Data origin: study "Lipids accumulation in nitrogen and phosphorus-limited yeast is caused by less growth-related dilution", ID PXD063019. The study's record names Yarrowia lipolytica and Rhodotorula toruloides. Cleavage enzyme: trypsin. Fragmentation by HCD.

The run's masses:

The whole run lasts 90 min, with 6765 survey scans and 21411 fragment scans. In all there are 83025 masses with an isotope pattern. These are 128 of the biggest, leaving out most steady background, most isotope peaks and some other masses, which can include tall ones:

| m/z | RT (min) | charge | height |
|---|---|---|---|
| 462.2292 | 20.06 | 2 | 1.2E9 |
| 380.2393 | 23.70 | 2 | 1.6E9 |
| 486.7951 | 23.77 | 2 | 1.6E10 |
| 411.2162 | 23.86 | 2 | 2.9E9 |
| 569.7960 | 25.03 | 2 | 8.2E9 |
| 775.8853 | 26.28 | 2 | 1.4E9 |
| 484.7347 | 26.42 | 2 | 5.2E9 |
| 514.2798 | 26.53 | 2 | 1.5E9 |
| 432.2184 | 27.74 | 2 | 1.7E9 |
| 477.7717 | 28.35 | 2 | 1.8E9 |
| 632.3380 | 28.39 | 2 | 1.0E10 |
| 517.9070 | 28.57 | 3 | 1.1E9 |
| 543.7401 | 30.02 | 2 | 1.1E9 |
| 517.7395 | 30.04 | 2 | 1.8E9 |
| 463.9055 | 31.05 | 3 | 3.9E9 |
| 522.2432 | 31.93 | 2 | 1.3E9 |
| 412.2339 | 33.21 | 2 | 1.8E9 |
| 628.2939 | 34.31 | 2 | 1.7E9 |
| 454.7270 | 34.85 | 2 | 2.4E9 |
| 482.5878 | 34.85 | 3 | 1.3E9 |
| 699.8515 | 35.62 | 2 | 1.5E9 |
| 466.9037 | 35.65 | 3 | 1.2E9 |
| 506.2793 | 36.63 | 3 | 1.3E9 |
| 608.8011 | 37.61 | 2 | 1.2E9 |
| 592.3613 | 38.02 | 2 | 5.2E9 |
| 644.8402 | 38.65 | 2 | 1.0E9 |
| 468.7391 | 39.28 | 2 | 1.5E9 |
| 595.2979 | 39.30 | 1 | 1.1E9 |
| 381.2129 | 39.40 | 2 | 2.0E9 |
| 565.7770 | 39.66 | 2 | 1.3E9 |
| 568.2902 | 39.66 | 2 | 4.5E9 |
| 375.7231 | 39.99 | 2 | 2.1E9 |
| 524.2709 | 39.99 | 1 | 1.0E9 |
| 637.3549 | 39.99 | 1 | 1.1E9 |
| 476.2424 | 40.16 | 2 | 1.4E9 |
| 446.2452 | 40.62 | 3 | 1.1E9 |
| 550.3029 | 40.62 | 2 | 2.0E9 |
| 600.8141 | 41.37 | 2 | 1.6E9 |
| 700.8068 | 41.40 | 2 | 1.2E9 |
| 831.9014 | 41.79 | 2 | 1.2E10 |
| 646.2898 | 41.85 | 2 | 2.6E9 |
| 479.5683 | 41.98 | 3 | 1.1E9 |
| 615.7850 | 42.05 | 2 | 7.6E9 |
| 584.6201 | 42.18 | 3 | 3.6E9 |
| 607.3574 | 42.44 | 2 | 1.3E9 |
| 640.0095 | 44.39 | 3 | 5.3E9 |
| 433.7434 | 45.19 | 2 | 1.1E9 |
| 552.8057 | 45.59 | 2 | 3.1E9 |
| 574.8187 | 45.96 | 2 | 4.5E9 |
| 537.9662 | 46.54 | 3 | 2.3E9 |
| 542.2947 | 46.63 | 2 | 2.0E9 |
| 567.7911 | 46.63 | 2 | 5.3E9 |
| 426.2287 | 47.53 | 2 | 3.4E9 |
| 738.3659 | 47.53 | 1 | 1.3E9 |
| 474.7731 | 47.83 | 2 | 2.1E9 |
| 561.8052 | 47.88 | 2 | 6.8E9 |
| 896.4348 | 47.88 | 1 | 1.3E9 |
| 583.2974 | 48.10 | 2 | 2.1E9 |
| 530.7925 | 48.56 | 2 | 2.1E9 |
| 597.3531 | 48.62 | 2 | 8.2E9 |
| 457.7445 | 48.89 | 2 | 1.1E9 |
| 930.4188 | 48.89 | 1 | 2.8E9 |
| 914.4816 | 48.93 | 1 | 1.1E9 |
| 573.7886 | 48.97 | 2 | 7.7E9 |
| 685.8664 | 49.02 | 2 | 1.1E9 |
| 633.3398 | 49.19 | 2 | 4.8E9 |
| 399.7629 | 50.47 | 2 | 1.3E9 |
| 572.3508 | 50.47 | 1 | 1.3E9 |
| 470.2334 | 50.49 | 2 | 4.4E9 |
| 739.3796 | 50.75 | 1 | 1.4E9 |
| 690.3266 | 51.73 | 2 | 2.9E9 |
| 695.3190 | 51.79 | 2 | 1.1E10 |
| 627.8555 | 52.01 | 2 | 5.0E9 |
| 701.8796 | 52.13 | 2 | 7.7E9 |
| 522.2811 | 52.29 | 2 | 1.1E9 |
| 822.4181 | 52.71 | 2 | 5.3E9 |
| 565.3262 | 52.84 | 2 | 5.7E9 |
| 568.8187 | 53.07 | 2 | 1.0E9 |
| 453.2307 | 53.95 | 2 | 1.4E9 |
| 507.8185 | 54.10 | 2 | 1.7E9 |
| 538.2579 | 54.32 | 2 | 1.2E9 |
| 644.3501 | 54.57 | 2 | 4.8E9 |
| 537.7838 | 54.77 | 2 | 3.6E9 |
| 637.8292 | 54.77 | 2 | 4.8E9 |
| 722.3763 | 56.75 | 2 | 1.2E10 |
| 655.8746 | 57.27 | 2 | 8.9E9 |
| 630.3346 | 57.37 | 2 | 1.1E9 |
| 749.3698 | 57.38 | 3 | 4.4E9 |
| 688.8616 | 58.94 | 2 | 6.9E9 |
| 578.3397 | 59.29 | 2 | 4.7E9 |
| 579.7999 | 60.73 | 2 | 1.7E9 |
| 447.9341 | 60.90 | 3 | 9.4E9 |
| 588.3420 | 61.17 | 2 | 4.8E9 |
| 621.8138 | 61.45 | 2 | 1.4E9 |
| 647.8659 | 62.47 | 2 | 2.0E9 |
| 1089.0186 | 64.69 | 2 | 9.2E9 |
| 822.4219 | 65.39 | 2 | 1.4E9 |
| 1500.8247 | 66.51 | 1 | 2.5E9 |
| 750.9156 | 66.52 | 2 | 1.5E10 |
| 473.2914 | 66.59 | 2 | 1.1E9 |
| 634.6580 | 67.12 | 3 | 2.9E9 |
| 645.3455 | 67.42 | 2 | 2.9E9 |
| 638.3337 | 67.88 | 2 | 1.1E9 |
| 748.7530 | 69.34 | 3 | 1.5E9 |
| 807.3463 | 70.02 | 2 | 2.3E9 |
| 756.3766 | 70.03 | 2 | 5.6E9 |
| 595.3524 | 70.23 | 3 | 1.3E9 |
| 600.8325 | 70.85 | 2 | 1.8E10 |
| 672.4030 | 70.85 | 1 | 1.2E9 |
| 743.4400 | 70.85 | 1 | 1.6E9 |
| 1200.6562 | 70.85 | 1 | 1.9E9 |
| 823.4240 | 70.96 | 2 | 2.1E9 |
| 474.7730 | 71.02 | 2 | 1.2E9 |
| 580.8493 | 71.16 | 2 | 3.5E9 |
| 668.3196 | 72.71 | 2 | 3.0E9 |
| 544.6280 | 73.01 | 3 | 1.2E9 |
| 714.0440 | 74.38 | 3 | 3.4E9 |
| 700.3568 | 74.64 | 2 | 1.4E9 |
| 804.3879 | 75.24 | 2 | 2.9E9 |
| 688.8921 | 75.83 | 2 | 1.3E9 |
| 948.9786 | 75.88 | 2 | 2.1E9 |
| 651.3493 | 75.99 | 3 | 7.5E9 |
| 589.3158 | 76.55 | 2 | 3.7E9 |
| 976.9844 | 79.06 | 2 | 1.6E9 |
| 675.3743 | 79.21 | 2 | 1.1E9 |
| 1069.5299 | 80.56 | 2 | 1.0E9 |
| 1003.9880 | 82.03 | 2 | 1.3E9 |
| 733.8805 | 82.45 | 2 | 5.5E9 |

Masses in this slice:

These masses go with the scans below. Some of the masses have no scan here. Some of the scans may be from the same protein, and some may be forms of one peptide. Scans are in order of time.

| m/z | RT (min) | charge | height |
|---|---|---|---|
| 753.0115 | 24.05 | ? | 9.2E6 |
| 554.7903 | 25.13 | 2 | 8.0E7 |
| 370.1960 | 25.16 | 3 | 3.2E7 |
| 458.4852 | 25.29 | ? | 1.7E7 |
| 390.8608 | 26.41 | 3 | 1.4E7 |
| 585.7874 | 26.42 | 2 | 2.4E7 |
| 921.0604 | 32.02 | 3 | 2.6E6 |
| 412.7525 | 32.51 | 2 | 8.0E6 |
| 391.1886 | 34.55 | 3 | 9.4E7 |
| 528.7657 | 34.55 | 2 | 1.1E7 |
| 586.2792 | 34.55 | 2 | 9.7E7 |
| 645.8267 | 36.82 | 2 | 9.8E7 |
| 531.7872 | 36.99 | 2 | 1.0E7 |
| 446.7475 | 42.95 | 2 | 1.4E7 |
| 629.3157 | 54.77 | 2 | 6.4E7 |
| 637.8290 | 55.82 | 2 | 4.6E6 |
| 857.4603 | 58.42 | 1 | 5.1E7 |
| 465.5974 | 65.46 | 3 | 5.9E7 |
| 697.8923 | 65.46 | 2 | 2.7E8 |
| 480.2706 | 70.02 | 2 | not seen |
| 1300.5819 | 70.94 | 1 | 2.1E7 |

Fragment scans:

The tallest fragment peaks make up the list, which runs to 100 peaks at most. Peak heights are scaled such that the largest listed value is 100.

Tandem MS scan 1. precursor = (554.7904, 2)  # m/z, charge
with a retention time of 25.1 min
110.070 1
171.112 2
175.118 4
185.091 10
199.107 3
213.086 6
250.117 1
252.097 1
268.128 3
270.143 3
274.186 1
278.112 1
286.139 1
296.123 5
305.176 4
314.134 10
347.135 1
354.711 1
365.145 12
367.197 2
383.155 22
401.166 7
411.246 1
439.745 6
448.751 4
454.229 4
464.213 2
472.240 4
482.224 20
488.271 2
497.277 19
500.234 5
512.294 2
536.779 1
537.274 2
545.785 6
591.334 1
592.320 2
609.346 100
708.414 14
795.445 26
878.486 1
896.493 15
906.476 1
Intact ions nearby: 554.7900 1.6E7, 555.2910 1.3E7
Peak assignments:
| m/z | ion |
|---|---|
| 175.118 | y1 |
| 274.186 | y2 |
| 411.246 | y3 |
| 512.294 | y4 |
| 609.346 | y5 |
| 305.176 | y5²⁺ |
| 708.414 | y6 |
| 354.711 | y6²⁺ |
| 795.445 | y7 |
| 896.493 | y8 |
| 448.751 | y8²⁺ |
| 497.277 | y9²⁺ |
| 213.086 | b2 |
| 314.134 | b3 |
| 401.166 | b4 |
| 500.234 | b5 |
| 591.334 | y5-H2O |
| 592.320 | y5-NH3 |
| 878.486 | y8-H2O |
| 439.745 | y8-H2O²⁺ |
| 488.271 | y9-H2O²⁺ |
| 296.123 | b3-H2O |
| 383.155 | b4-H2O |
| 482.224 | b5-H2O |
| 185.091 | a2 |
| 286.139 | a3 |
| 472.240 | a5 |
| 545.785 | prec-H2O²⁺ |
| 171.112 | int. PT-CO |
| 199.107 | int. PT |
| 110.070 | immonium H |
Best candidate: DPTSVPTHVR (confidence 99%)

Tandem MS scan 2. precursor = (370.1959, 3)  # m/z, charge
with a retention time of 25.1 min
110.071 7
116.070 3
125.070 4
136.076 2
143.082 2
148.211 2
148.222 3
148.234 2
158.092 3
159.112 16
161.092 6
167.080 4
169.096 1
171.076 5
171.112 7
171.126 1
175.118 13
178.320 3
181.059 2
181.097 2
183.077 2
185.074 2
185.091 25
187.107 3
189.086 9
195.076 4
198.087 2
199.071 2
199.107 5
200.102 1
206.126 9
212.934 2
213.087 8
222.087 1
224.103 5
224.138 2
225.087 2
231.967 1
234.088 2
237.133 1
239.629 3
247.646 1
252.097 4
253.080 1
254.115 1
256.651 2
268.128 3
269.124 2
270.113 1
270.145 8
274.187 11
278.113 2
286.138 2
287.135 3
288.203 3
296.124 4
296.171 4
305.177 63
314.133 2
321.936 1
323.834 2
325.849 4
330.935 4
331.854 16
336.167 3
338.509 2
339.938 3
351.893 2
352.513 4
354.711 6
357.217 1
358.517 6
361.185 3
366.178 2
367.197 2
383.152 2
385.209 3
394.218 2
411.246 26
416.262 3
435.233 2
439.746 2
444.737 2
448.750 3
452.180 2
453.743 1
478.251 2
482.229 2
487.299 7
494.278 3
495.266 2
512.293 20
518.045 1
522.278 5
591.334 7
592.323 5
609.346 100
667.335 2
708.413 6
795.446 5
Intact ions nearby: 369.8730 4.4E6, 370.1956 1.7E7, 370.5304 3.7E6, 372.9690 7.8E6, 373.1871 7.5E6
The same neutral mass as scan 1, at another charge and at about the same time. The peaks in common include scan 1's y3, y4, y5, y5²⁺, y6, y6²⁺, y7 and y8²⁺.
Peak assignments:
| m/z | ion |
|---|---|
| 175.118 | y1 |
| 274.187 | y2 |
| 411.246 | y3 |
| 206.126 | y3²⁺ |
| 512.293 | y4 |
| 256.651 | y4²⁺ |
| 609.346 | y5 |
| 305.177 | y5²⁺ |
| 708.413 | y6 |
| 354.711 | y6²⁺ |
| 795.446 | y7 |
| 448.750 | y8²⁺ |
| 331.854 | y9³⁺ |
| 213.087 | b2 |
| 314.133 | b3 |
| 158.092 | y1-NH3 |
| 394.218 | y3-NH3 |
| 494.278 | y4-H2O |
| 495.266 | y4-NH3 |
| 247.646 | y4-H2O²⁺ |
| 591.334 | y5-H2O |
| 592.323 | y5-NH3 |
| 296.171 | y5-H2O²⁺ |
| 439.746 | y8-H2O²⁺ |
| 195.076 | b2-H2O |
| 296.124 | b3-H2O |
| 383.152 | b4-H2O |
| 185.091 | a2 |
| 286.138 | a3 |
| 159.112 | int. SV-CO |
| 161.092 | int. TS-CO |
| 169.096 | int. SV-H2O |
| 171.076 | int. TS-H2O |
| 171.112 | int. PT-CO |
| 181.097 | int. PT-H2O |
| 187.107 | int. SV |
| 189.086 | int. TS |
| 199.107 | int. PT |
| 237.133 | int. HV |
| 336.167 | int. PTH |
| 385.209 | int. PTSV |
| 435.233 | int. VPTH |
| 110.071 | immonium H |
Best candidate: DPTSVPTHVR (confidence 99%)

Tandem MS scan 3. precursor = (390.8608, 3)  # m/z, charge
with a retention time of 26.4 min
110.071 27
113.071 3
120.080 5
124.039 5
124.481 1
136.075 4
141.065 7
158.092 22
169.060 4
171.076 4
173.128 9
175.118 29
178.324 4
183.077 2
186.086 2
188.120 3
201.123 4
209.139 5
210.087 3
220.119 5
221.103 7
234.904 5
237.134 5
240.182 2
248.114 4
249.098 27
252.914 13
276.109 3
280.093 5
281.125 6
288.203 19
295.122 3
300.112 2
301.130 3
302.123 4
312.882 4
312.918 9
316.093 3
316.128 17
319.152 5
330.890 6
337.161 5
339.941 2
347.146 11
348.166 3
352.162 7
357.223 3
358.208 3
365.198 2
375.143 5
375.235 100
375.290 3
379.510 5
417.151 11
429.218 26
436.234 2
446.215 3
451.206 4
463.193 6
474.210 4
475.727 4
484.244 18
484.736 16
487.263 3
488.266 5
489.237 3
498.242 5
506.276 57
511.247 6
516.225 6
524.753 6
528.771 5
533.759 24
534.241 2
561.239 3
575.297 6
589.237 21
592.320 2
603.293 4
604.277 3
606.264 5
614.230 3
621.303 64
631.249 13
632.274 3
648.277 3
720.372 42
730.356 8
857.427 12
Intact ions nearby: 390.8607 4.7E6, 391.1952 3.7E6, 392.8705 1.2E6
Peak assignments:
| m/z | ion |
|---|---|
| 175.118 | y1 |
| 288.203 | y2 |
| 375.235 | y3 |
| 188.120 | y3²⁺ |
| 506.276 | y4 |
| 621.303 | y5 |
| 720.372 | y6 |
| 857.427 | y7 |
| 429.218 | y7²⁺ |
| 528.771 | y9²⁺ |
| 186.086 | b2 |
| 451.206 | b4 |
| 357.223 | y3-H2O |
| 358.208 | y3-NH3 |
| 488.266 | y4-H2O |
| 603.293 | y5-H2O |
| 604.277 | y5-NH3 |
| 484.244 | y8-H2O²⁺ |
| 484.736 | y8-NH3²⁺ |
| 169.060 | b2-NH3 |
| 648.277 | b6-NH3 |
| 158.092 | a2 |
| 173.128 | int. SI-CO |
| 201.123 | int. SI |
| 209.139 | int. HV-CO |
| 237.134 | int. HV |
| 337.161 | int. AQH |
| 352.162 | int. HVD |
| 110.071 | immonium H |
Best candidate: NAQHVDMSIR (confidence 99%)

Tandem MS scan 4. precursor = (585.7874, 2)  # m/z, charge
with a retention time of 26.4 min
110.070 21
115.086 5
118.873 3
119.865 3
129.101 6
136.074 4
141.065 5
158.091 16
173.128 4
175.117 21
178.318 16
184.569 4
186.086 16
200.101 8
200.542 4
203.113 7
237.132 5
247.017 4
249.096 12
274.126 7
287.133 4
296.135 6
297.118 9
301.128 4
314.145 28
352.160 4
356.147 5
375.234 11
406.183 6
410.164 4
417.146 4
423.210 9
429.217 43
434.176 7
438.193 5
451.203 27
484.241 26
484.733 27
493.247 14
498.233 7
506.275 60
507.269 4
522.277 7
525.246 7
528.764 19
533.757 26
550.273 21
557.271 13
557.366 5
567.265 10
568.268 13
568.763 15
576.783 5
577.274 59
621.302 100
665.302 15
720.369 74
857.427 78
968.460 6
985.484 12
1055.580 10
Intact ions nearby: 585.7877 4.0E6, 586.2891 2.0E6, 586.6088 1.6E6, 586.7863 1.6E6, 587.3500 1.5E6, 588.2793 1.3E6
The same neutral mass as scan 3, in a different charge state and at about the same time. Recurring here: that scan's y1, y3, y4, y5, y6, y7, y7²⁺ and y9²⁺.
Peak assignments:
| m/z | ion |
|---|---|
| 175.117 | y1 |
| 375.234 | y3 |
| 506.275 | y4 |
| 621.302 | y5 |
| 720.369 | y6 |
| 857.427 | y7 |
| 429.217 | y7²⁺ |
| 985.484 | y8 |
| 493.247 | y8²⁺ |
| 528.764 | y9²⁺ |
| 186.086 | b2 |
| 314.145 | b3 |
| 451.203 | b4 |
| 550.273 | b5 |
| 665.302 | b6 |
| 968.460 | y8-NH3 |
| 484.241 | y8-H2O²⁺ |
| 484.733 | y8-NH3²⁺ |
| 296.135 | b3-H2O |
| 297.118 | b3-NH3 |
| 434.176 | b4-NH3 |
| 158.091 | a2 |
| 423.210 | a4 |
| 522.277 | a5 |
| 576.783 | prec-H2O²⁺ |
| 577.274 | prec-NH3²⁺ |
| 200.101 | int. AQ |
| 237.132 | int. HV |
| 352.160 | int. HVD |
| 110.070 | immonium H |
Best candidate: NAQHVDMSIR (confidence 99%)

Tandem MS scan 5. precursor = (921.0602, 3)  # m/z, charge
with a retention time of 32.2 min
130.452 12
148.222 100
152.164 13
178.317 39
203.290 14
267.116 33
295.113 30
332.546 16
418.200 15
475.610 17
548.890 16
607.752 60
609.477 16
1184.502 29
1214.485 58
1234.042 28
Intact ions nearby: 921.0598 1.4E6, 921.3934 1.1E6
Peak assignments:
| m/z | ion |
|---|---|
| 418.200 | y4 |
| 267.116 | y5²⁺ |
| 1214.485 | y12 |
| 607.752 | y12²⁺ |
| 1184.502 | y22²⁺ |
| 1234.042 | y23²⁺ |
| 295.113 | b2 |
Best candidate: MYVGEQQQQQAQQPSMGGHDDGADR (confidence 60%)

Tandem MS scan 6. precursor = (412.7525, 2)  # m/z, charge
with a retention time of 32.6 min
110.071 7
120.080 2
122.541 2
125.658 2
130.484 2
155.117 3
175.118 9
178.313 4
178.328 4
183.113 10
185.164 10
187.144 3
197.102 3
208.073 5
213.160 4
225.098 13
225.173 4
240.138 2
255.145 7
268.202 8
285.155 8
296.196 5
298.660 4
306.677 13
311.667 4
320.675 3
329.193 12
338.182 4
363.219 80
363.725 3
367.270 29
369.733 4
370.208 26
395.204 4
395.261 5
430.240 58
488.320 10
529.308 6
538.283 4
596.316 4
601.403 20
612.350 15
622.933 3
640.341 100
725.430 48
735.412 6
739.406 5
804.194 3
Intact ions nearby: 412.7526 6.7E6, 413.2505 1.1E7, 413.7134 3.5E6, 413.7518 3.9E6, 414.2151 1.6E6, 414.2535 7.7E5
Peak assignments:
| m/z | ion |
|---|---|
| 175.118 | y1 |
| 329.193 | y3 |
| 430.240 | y4 |
| 529.308 | y5 |
| 612.350 | y6 |
| 306.677 | y6²⁺ |
| 725.430 | y7 |
| 363.219 | y7²⁺ |
| 213.160 | b2 |
| 296.196 | b3 |
| 395.261 | b4 |
| 255.145 | y2-NH3 |
| 185.164 | a2 |
| 268.202 | a3 |
| 367.270 | a4 |
| 155.117 | int. T(-18.01)V-CO |
| 183.113 | int. T(-18.01)V |
Best candidate: VIT(-18.01)VTGPR (confidence 90%)

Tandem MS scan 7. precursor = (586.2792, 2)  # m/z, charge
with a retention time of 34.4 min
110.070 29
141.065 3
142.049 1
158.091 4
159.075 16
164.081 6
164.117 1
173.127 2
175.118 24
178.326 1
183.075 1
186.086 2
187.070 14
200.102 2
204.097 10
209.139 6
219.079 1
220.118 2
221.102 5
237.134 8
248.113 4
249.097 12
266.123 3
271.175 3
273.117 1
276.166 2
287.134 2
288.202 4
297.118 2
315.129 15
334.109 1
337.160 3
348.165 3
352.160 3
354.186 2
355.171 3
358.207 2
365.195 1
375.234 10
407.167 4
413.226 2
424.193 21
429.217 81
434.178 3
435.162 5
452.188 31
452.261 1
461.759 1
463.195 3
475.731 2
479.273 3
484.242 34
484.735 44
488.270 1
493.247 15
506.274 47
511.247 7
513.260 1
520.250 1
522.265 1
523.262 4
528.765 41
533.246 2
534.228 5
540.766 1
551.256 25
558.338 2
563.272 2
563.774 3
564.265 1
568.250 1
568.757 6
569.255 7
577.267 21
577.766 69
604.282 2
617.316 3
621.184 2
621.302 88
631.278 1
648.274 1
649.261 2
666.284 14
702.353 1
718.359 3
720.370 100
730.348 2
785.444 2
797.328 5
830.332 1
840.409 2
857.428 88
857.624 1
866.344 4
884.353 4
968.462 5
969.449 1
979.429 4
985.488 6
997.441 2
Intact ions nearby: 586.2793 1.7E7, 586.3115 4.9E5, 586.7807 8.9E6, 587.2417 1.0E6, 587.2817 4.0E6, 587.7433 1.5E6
Compared with scan 3, the neutral mass is about 0.98 Da heavier. The peaks in common include scan 3's y2, y3, y4, y5, y6, y7, y7²⁺ and y9²⁺. Shifted by that mass: that scan's b2 to 187.070, b4 to 452.188.
Peak assignments:
| m/z | ion |
|---|---|
| 175.118 | y1 |
| 288.202 | y2 |
| 375.234 | y3 |
| 506.274 | y4 |
| 621.302 | y5 |
| 720.370 | y6 |
| 857.428 | y7 |
| 429.217 | y7²⁺ |
| 985.488 | y8 |
| 493.247 | y8²⁺ |
| 528.765 | y9²⁺ |
| 187.070 | b2 |
| 315.129 | b3 |
| 452.188 | b4 |
| 551.256 | b5 |
| 666.284 | b6 |
| 797.328 | b7 |
| 884.353 | b8 |
| 997.441 | b9 |
| 158.091 | y1-NH3 |
| 271.175 | y2-NH3 |
| 358.207 | y3-NH3 |
| 702.353 | y6-H2O |
| 840.409 | y7-NH3 |
| 968.462 | y8-NH3 |
| 484.242 | y8-H2O²⁺ |
| 484.735 | y8-NH3²⁺ |
| 520.250 | y9-NH3²⁺ |
| 297.118 | b3-H2O |
| 434.178 | b4-H2O |
| 435.162 | b4-NH3 |
| 533.246 | b5-H2O |
| 534.228 | b5-NH3 |
| 648.274 | b6-H2O |
| 649.261 | b6-NH3 |
| 866.344 | b8-H2O |
| 979.429 | b9-H2O |
| 159.075 | a2 |
| 287.134 | a3 |
| 424.193 | a4 |
| 523.262 | a5 |
| 969.449 | a9 |
| 577.766 | prec-NH3²⁺ |
| 200.102 | int. AQ |
| 209.139 | int. HV-CO |
| 219.079 | int. MS |
| 237.134 | int. HV |
| 266.123 | int. QH |
| 337.160 | int. AQH |
| 352.160 | int. HVD |
| 365.195 | int. QHV |
| 110.070 | immonium H |
Best candidate: N(+0.98)AQHVDMSIR (confidence 99%)

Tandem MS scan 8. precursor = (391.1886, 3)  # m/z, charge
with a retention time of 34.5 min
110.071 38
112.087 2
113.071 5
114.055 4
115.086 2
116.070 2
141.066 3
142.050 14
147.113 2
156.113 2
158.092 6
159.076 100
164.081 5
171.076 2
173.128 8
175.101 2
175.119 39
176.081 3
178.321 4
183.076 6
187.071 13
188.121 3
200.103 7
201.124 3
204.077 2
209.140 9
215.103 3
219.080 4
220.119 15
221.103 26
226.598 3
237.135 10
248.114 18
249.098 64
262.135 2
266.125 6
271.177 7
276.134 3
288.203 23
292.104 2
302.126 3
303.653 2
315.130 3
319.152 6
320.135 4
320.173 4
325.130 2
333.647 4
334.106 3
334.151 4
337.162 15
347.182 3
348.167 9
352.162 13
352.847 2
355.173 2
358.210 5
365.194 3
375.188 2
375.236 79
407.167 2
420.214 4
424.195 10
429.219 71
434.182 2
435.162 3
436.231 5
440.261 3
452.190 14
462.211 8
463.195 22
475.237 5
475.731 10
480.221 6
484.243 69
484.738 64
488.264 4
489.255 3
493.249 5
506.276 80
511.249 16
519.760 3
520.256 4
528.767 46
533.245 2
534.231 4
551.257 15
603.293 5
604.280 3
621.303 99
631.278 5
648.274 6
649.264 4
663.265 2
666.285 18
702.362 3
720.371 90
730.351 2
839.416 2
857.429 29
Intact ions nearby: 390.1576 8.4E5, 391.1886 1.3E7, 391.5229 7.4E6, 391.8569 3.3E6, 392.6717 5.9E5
The same neutral mass as scan 7, in a different charge state and at about the same time. Shared peaks include scan 7's y3, y4, y5, y6, y7, y7²⁺, y8²⁺ and y9²⁺.
Peak assignments:
| m/z | ion |
|---|---|
| 175.119 | y1 |
| 288.203 | y2 |
| 375.236 | y3 |
| 188.121 | y3²⁺ |
| 506.276 | y4 |
| 621.303 | y5 |
| 720.371 | y6 |
| 857.429 | y7 |
| 429.219 | y7²⁺ |
| 493.249 | y8²⁺ |
| 528.767 | y9²⁺ |
| 352.847 | y9³⁺ |
| 187.071 | b2 |
| 315.130 | b3 |
| 452.190 | b4 |
| 226.598 | b4²⁺ |
| 551.257 | b5 |
| 276.134 | b5²⁺ |
| 666.285 | b6 |
| 333.647 | b6²⁺ |
| 158.092 | y1-NH3 |
| 271.177 | y2-NH3 |
| 358.210 | y3-NH3 |
| 488.264 | y4-H2O |
| 489.255 | y4-NH3 |
| 603.293 | y5-H2O |
| 604.280 | y5-NH3 |
| 702.362 | y6-H2O |
| 839.416 | y7-H2O |
| 420.214 | y7-H2O²⁺ |
| 484.243 | y8-H2O²⁺ |
| 484.738 | y8-NH3²⁺ |
| 519.760 | y9-H2O²⁺ |
| 520.256 | y9-NH3²⁺ |
| 434.182 | b4-H2O |
| 435.162 | b4-NH3 |
| 533.245 | b5-H2O |
| 534.231 | b5-NH3 |
| 648.274 | b6-H2O |
| 649.264 | b6-NH3 |
| 325.130 | b6-NH3²⁺ |
| 159.076 | a2 |
| 424.195 | a4 |
| 173.128 | int. SI-CO |
| 200.103 | int. AQ |
| 201.124 | int. SI |
| 209.140 | int. HV-CO |
| 215.103 | int. VD |
| 219.080 | int. MS |
| 237.135 | int. HV |
| 266.125 | int. QH |
| 334.106 | int. DMS |
| 337.162 | int. AQH |
| 352.162 | int. HVD |
| 365.194 | int. QHV |
| 436.231 | int. AQHV |
| 480.221 | int. QHVD |
| 110.071 | immonium H |
| 112.087 | immonium R-NH3 |
Best candidate: N(+0.98)AQHVDMSIR (confidence 99%)

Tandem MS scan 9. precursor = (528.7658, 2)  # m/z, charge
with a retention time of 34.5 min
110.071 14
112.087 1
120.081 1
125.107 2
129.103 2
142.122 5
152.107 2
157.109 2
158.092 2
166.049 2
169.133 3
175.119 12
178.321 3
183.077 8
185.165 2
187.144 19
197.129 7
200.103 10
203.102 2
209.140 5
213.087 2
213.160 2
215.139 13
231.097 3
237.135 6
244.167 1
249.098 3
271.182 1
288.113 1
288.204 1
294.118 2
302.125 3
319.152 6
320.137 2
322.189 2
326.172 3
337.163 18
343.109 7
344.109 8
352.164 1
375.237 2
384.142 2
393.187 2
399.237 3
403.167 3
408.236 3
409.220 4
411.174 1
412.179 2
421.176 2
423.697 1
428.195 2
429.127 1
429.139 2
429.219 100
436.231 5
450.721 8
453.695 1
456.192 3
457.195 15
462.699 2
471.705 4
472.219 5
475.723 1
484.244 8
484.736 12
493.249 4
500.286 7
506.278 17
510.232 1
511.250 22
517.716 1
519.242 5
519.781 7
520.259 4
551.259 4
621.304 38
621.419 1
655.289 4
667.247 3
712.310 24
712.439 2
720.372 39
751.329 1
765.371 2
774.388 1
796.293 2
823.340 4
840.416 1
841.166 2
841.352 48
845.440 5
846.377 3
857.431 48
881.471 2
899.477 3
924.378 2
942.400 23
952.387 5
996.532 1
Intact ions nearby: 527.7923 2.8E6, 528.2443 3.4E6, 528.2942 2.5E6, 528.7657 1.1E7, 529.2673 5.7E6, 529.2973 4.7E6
Against scan 4, this peptide measures about 114.04 Da lighter. Recurring here: that scan's y1, y3, y4, y5, y6, y7, y7²⁺ and y8²⁺. Moved by the same mass: scan 4's b3 to 200.103 (b2 here), b4 to 337.163 (b3 here), b5 to 436.231 (b4 here), b6 to 551.259 (b5 here).
Peak assignments:
| m/z | ion |
|---|---|
| 175.119 | y1 |
| 288.204 | y2 |
| 375.237 | y3 |
| 506.278 | y4 |
| 621.304 | y5 |
| 720.372 | y6 |
| 857.431 | y7 |
| 429.219 | y7²⁺ |
| 493.249 | y8²⁺ |
| 200.103 | b2 |
| 337.163 | b3 |
| 436.231 | b4 |
| 551.259 | b5 |
| 157.109 | y1-H2O |
| 158.092 | y1-NH3 |
| 484.244 | y8-H2O²⁺ |
| 484.736 | y8-NH3²⁺ |
| 183.077 | b2-NH3 |
| 319.152 | b3-H2O |
| 320.137 | b3-NH3 |
| 408.236 | a4 |
| 520.259 | prec-NH3²⁺ |
| 209.140 | int. HV-CO |
| 237.135 | int. HV |
| 352.164 | int. HVD |
| 110.071 | immonium H |
| 112.087 | immonium R-NH3 |
Best candidate: AQHVDMSIR (confidence 99%)

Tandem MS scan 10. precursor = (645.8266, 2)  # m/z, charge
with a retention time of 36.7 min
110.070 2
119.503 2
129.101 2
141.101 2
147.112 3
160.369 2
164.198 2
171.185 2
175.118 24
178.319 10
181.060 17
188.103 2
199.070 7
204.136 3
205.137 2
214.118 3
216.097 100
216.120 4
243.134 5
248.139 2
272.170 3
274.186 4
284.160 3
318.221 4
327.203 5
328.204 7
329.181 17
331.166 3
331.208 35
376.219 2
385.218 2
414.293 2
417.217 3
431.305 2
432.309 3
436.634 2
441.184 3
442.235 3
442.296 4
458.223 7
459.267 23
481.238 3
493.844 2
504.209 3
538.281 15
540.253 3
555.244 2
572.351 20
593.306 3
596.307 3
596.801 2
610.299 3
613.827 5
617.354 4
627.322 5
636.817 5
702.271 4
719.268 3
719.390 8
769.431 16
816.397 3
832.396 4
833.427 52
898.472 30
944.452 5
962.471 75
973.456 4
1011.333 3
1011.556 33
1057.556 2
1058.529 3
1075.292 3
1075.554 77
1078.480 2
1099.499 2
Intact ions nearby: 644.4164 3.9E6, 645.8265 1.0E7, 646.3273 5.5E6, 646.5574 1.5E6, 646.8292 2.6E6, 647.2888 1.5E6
Peak assignments:
| m/z | ion |
|---|---|
| 175.118 | y1 |
| 274.186 | y2 |
| 331.208 | y3 |
| 459.267 | y4 |
| 572.351 | y5 |
| 719.390 | y6 |
| 833.427 | y7 |
| 417.217 | y7²⁺ |
| 962.471 | y8 |
| 1075.554 | y9 |
| 538.281 | y9²⁺ |
| 216.097 | b2 |
| 329.181 | b3 |
| 458.223 | b4 |
| 442.235 | y4-NH3 |
| 769.431 | y7-CH4SO |
| 816.397 | y7-NH3 |
| 385.218 | y7-CH4SO²⁺ |
| 898.472 | y8-CH4SO |
| 944.452 | y8-H2O |
| 1011.556 | y9-CH4SO |
| 1058.529 | y9-NH3 |
| 593.306 | y10-H2O²⁺ |
| 199.070 | b2-NH3 |
| 555.244 | b5-NH3 |
| 702.271 | b6-NH3 |
| 1099.499 | b10-NH3 |
| 188.103 | a2 |
| 613.827 | prec-CH4SO²⁺ |
| 636.817 | prec-H2O²⁺ |
| 243.134 | int. IE |
| 504.209 | int. IENM(+15.99) |
Best candidate: SQIENM(+15.99)IQGVR (confidence 99%)

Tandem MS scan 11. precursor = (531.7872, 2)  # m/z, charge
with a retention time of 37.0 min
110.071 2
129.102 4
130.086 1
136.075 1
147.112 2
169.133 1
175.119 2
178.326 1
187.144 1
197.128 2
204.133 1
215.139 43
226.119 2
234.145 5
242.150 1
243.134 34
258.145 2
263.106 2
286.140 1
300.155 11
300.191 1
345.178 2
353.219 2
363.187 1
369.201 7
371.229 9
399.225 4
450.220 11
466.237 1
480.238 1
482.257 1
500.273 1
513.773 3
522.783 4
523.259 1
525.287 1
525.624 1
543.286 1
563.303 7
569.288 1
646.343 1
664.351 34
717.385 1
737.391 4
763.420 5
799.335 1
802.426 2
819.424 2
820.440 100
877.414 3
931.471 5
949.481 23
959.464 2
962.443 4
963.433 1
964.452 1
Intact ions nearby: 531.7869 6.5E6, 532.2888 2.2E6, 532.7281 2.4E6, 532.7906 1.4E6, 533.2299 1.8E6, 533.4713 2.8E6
Peak assignments:
| m/z | ion |
|---|---|
| 147.112 | y1 |
| 234.145 | y2 |
| 363.187 | y3 |
| 450.220 | y4 |
| 563.303 | y5 |
| 664.351 | y6 |
| 763.420 | y7 |
| 820.440 | y8 |
| 949.481 | y9 |
| 243.134 | b2 |
| 300.155 | b3 |
| 399.225 | b4 |
| 500.273 | b5 |
| 129.102 | y1-H2O |
| 130.086 | y1-NH3 |
| 345.178 | y3-H2O |
| 646.343 | y6-H2O |
| 802.426 | y8-H2O |
| 931.471 | y9-H2O |
| 466.237 | y9-H2O²⁺ |
| 482.257 | b5-H2O |
| 215.139 | a2 |
| 371.229 | a4 |
| 522.783 | prec-H2O²⁺ |
| 258.145 | int. GVT |
| 286.140 | int. EGV |
Best candidate: LEGVTISESK (confidence 99%)

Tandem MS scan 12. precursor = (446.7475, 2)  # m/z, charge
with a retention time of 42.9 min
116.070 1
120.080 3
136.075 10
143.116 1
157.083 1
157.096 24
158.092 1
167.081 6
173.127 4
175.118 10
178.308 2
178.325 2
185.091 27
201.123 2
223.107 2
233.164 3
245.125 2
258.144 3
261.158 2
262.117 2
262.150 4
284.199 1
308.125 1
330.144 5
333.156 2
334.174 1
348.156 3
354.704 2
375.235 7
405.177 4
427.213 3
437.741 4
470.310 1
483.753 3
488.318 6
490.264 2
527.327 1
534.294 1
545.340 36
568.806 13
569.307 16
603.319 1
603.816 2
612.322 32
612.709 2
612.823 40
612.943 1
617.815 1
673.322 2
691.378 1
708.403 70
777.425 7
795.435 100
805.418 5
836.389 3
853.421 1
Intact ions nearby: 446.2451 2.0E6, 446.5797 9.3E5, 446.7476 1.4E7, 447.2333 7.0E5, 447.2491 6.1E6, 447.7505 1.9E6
Peak assignments:
| m/z | ion |
|---|---|
| 175.118 | y1 |
| 262.150 | y2 |
| 375.235 | y3 |
| 488.318 | y4 |
| 545.340 | y5 |
| 708.403 | y6 |
| 354.704 | y6²⁺ |
| 795.435 | y7 |
| 185.091 | b2 |
| 348.156 | b3 |
| 405.177 | b4 |
| 158.092 | y1-NH3 |
| 245.125 | y2-NH3 |
| 470.310 | y4-H2O |
| 527.327 | y5-H2O |
| 691.378 | y6-NH3 |
| 777.425 | y7-H2O |
| 167.081 | b2-H2O |
| 330.144 | b3-H2O |
| 157.096 | a2 |
| 437.741 | prec-H2O²⁺ |
| 173.127 | int. LS-CO |
| 201.123 | int. LS |
| 284.199 | int. GLL |
| 308.125 | int. SYG |
| 334.174 | int. YGL |
| 136.075 | immonium Y |
Best candidate: PSYGLLSR (confidence 95%); or PSYGLISR (confidence 5%)
These differ only by I and L, which have the same mass.

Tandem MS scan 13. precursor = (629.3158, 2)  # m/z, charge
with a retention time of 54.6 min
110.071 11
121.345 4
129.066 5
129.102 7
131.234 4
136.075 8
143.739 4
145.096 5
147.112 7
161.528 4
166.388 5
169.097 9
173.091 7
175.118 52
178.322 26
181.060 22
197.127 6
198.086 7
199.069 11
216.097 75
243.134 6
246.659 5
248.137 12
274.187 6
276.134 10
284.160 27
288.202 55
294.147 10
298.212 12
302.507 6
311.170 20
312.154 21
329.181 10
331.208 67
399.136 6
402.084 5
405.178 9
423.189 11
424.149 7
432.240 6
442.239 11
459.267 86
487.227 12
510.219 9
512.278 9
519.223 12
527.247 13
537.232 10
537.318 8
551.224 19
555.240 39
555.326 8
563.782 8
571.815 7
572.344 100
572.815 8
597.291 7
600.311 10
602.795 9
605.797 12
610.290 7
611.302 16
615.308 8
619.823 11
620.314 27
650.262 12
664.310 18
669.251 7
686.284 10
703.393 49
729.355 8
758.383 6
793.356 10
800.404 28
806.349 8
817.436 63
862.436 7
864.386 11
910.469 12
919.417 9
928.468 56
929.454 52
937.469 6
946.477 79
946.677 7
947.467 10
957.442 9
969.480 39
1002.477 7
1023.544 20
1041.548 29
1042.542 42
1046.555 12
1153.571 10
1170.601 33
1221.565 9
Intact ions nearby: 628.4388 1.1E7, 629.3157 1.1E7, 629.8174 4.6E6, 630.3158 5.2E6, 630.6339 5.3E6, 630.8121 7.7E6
Peak assignments: none
Best candidate: no confident match

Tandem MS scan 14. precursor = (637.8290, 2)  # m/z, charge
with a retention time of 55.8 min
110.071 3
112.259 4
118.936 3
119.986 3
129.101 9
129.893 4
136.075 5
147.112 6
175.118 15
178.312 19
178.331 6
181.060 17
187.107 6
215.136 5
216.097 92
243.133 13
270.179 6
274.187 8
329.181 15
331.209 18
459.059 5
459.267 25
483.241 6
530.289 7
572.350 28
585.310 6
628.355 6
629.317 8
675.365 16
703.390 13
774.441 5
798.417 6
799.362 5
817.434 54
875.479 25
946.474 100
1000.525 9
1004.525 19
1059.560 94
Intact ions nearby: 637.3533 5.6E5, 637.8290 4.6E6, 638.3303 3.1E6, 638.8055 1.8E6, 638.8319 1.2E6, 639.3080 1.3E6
Relative to scan 10, this peptide measures about 16.00 Da lighter. The peaks in common include that scan's b2, b3, y1, y2, y3, y4 and y5. Shifted by that mass, divided by the ion's charge: that scan's y6 to 703.390, y7 to 817.434, y8 to 946.474, y9 to 1059.560, y9²⁺ to 530.289.
Peak assignments:
| m/z | ion |
|---|---|
| 175.118 | y1 |
| 274.187 | y2 |
| 331.209 | y3 |
| 459.267 | y4 |
| 572.350 | y5 |
| 703.390 | y6 |
| 817.434 | y7 |
| 946.474 | y8 |
| 1059.560 | y9 |
| 530.289 | y9²⁺ |
| 216.097 | b2 |
| 329.181 | b3 |
| 585.310 | y10-H2O²⁺ |
| 799.362 | b7-NH3 |
| 629.317 | prec-NH3²⁺ |
| 243.133 | int. IE |
Best candidate: SQIENMIQGVR (confidence 99%)

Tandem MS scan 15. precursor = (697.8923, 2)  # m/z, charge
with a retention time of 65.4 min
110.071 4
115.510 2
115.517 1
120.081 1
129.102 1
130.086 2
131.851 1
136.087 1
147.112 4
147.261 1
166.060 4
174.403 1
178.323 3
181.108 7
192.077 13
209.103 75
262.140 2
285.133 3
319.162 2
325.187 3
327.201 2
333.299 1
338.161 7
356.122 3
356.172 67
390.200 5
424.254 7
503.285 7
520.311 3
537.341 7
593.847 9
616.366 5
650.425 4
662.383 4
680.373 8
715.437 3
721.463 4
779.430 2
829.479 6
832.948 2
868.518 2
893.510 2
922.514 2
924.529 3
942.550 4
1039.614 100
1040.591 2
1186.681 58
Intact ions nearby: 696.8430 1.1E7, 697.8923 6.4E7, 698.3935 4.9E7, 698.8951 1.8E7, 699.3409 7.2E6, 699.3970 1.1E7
Peak assignments:
| m/z | ion |
|---|---|
| 147.112 | y1 |
| 262.140 | y2 |
| 319.162 | y3 |
| 390.200 | y4 |
| 503.285 | y5 |
| 616.366 | y6 |
| 715.437 | y7 |
| 829.479 | y8 |
| 942.550 | y9 |
| 1039.614 | y10 |
| 520.311 | y10²⁺ |
| 1186.681 | y11 |
| 593.847 | y11²⁺ |
| 662.383 | y12²⁺ |
| 209.103 | b2 |
| 356.172 | b3 |
| 779.430 | b7 |
| 129.102 | y1-H2O |
| 130.086 | y1-NH3 |
| 338.161 | b3-H2O |
| 181.108 | a2 |
| 285.133 | int. HF |
| 325.187 | int. PIN |
| 327.201 | int. INV |
| 424.254 | int. PINV |
| 537.341 | int. PINVI |
| 650.425 | int. PINVII |
| 110.071 | immonium H |
| 120.081 | immonium F |
Best candidate: AHFPINVIIAGDK (confidence 99%)

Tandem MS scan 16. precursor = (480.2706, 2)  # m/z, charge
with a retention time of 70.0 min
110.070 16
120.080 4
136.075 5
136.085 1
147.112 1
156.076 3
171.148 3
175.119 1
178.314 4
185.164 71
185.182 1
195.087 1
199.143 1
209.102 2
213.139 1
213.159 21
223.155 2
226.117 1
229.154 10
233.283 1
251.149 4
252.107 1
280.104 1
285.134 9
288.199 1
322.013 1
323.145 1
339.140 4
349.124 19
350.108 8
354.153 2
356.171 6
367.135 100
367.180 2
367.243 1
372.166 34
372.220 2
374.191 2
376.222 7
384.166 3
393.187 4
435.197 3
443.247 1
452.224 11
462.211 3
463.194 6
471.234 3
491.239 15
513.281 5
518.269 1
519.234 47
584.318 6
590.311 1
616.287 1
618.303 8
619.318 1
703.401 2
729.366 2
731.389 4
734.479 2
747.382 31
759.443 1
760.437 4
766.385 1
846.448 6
Peak assignments:
| m/z | ion |
|---|---|
| 229.154 | y2 |
| 513.281 | y4 |
| 747.382 | y6 |
| 374.191 | y6²⁺ |
| 846.448 | y7 |
| 213.159 | b2 |
| 376.222 | b3 |
| 584.318 | b5 |
| 731.389 | b6 |
| 185.164 | a2 |
| 356.171 | int. AHF |
| 372.166 | int. YAH |
| 471.234 | int. VYAH |
| 519.234 | int. YAHF |
| 110.070 | immonium H |
| 120.080 | immonium F |
| 136.075 | immonium Y |
Best candidate: LVYAHFPI (confidence 98%)

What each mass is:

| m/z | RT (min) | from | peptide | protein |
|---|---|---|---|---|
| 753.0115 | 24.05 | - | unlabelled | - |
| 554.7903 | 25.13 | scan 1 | DPTSVPTHVR | Glutamyl-tRNA(Gln) amidotransferase subunit A, mitochondrial (A0A0K3C7D5) |
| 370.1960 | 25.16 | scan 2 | DPTSVPTHVR | Glutamyl-tRNA(Gln) amidotransferase subunit A, mitochondrial (A0A0K3C7D5) |
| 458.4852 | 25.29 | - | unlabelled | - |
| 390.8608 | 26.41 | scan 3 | NAQHVDMSIR | BY PROTMAP: gi|647397136|emb|CDR39931.1| RHTO0S04e12200g1_1 [Rhodosporidium toruloides] (A0A0K3CJT5) |
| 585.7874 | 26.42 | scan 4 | NAQHVDMSIR | BY PROTMAP: gi|647397136|emb|CDR39931.1| RHTO0S04e12200g1_1 [Rhodosporidium toruloides] (A0A0K3CJT5) |
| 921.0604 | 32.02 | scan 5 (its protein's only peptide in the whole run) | MYVGEQQQQQAQQPSMGGHDDGADR (uncertain) | BY PROTMAP: gi|647398612|emb|CDR42669.1| RHTO0S07e02762g2_1 [Rhodosporidium toruloides] (A0A0K3CFU7), if the peptide is right (rests on one peptide) |
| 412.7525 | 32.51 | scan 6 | VIT(-18.01)VTGPR | BY PROTMAP: gi|647397136|emb|CDR39931.1| RHTO0S04e12200g1_1 [Rhodosporidium toruloides] (A0A0K3CJT5) |
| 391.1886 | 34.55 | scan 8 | N(+0.98)AQHVDMSIR | BY PROTMAP: gi|647397136|emb|CDR39931.1| RHTO0S04e12200g1_1 [Rhodosporidium toruloides] (A0A0K3CJT5) |
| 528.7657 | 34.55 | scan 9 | AQHVDMSIR | BY PROTMAP: gi|647397136|emb|CDR39931.1| RHTO0S04e12200g1_1 [Rhodosporidium toruloides] (A0A0K3CJT5) |
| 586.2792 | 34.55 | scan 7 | N(+0.98)AQHVDMSIR | BY PROTMAP: gi|647397136|emb|CDR39931.1| RHTO0S04e12200g1_1 [Rhodosporidium toruloides] (A0A0K3CJT5) |
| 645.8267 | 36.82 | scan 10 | SQIENM(+15.99)IQGVR | BY PROTMAP: gi|647397136|emb|CDR39931.1| RHTO0S04e12200g1_1 [Rhodosporidium toruloides] (A0A0K3CJT5) |
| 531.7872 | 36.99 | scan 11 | LEGVTISESK | BY PROTMAP: gi|647397136|emb|CDR39931.1| RHTO0S04e12200g1_1 [Rhodosporidium toruloides] (A0A0K3CJT5) |
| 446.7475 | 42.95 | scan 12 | PSYGLLSR | Glutamyl-tRNA(Gln) amidotransferase subunit A, mitochondrial (A0A0K3C7D5) |
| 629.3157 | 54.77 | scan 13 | unlabelled | - |
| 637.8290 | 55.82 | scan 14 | SQIENMIQGVR | BY PROTMAP: gi|647397136|emb|CDR39931.1| RHTO0S04e12200g1_1 [Rhodosporidium toruloides] (A0A0K3CJT5) |
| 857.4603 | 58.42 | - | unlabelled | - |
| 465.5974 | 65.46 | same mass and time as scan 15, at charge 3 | AHFPINVIIAGDK | BY PROTMAP: gi|647397136|emb|CDR39931.1| RHTO0S04e12200g1_1 [Rhodosporidium toruloides] (A0A0K3CJT5) |
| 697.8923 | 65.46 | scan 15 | AHFPINVIIAGDK | BY PROTMAP: gi|647397136|emb|CDR39931.1| RHTO0S04e12200g1_1 [Rhodosporidium toruloides] (A0A0K3CJT5) |
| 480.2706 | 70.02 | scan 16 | LVYAHFPI | BY PROTMAP: gi|647397136|emb|CDR39931.1| RHTO0S04e12200g1_1 [Rhodosporidium toruloides] (A0A0K3CJT5) |
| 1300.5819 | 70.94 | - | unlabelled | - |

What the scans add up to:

- Scans 1, 2 and 12: 2 peptides of Glutamyl-tRNA(Gln) amidotransferase subunit A, mitochondrial (FGENESH: predicted gene_2.644, A0A0K3C7D5). These scans cover residues 189-196 and 233-242 of its 542 residues.
- Scans 3, 4, 6, 7, 8, 9, 10, 11, 14, 15 and 16: 7 peptides of BY PROTMAP: gi|647397136|emb|CDR39931.1| RHTO0S04e12200g1_1 [Rhodosporidium toruloides] (FGENESH: predicted gene_8.481, A0A0K3CJT5). These scans cover residues 24-31, 37-46, 81-91, 100-115 and 135-144 of its 200 residues.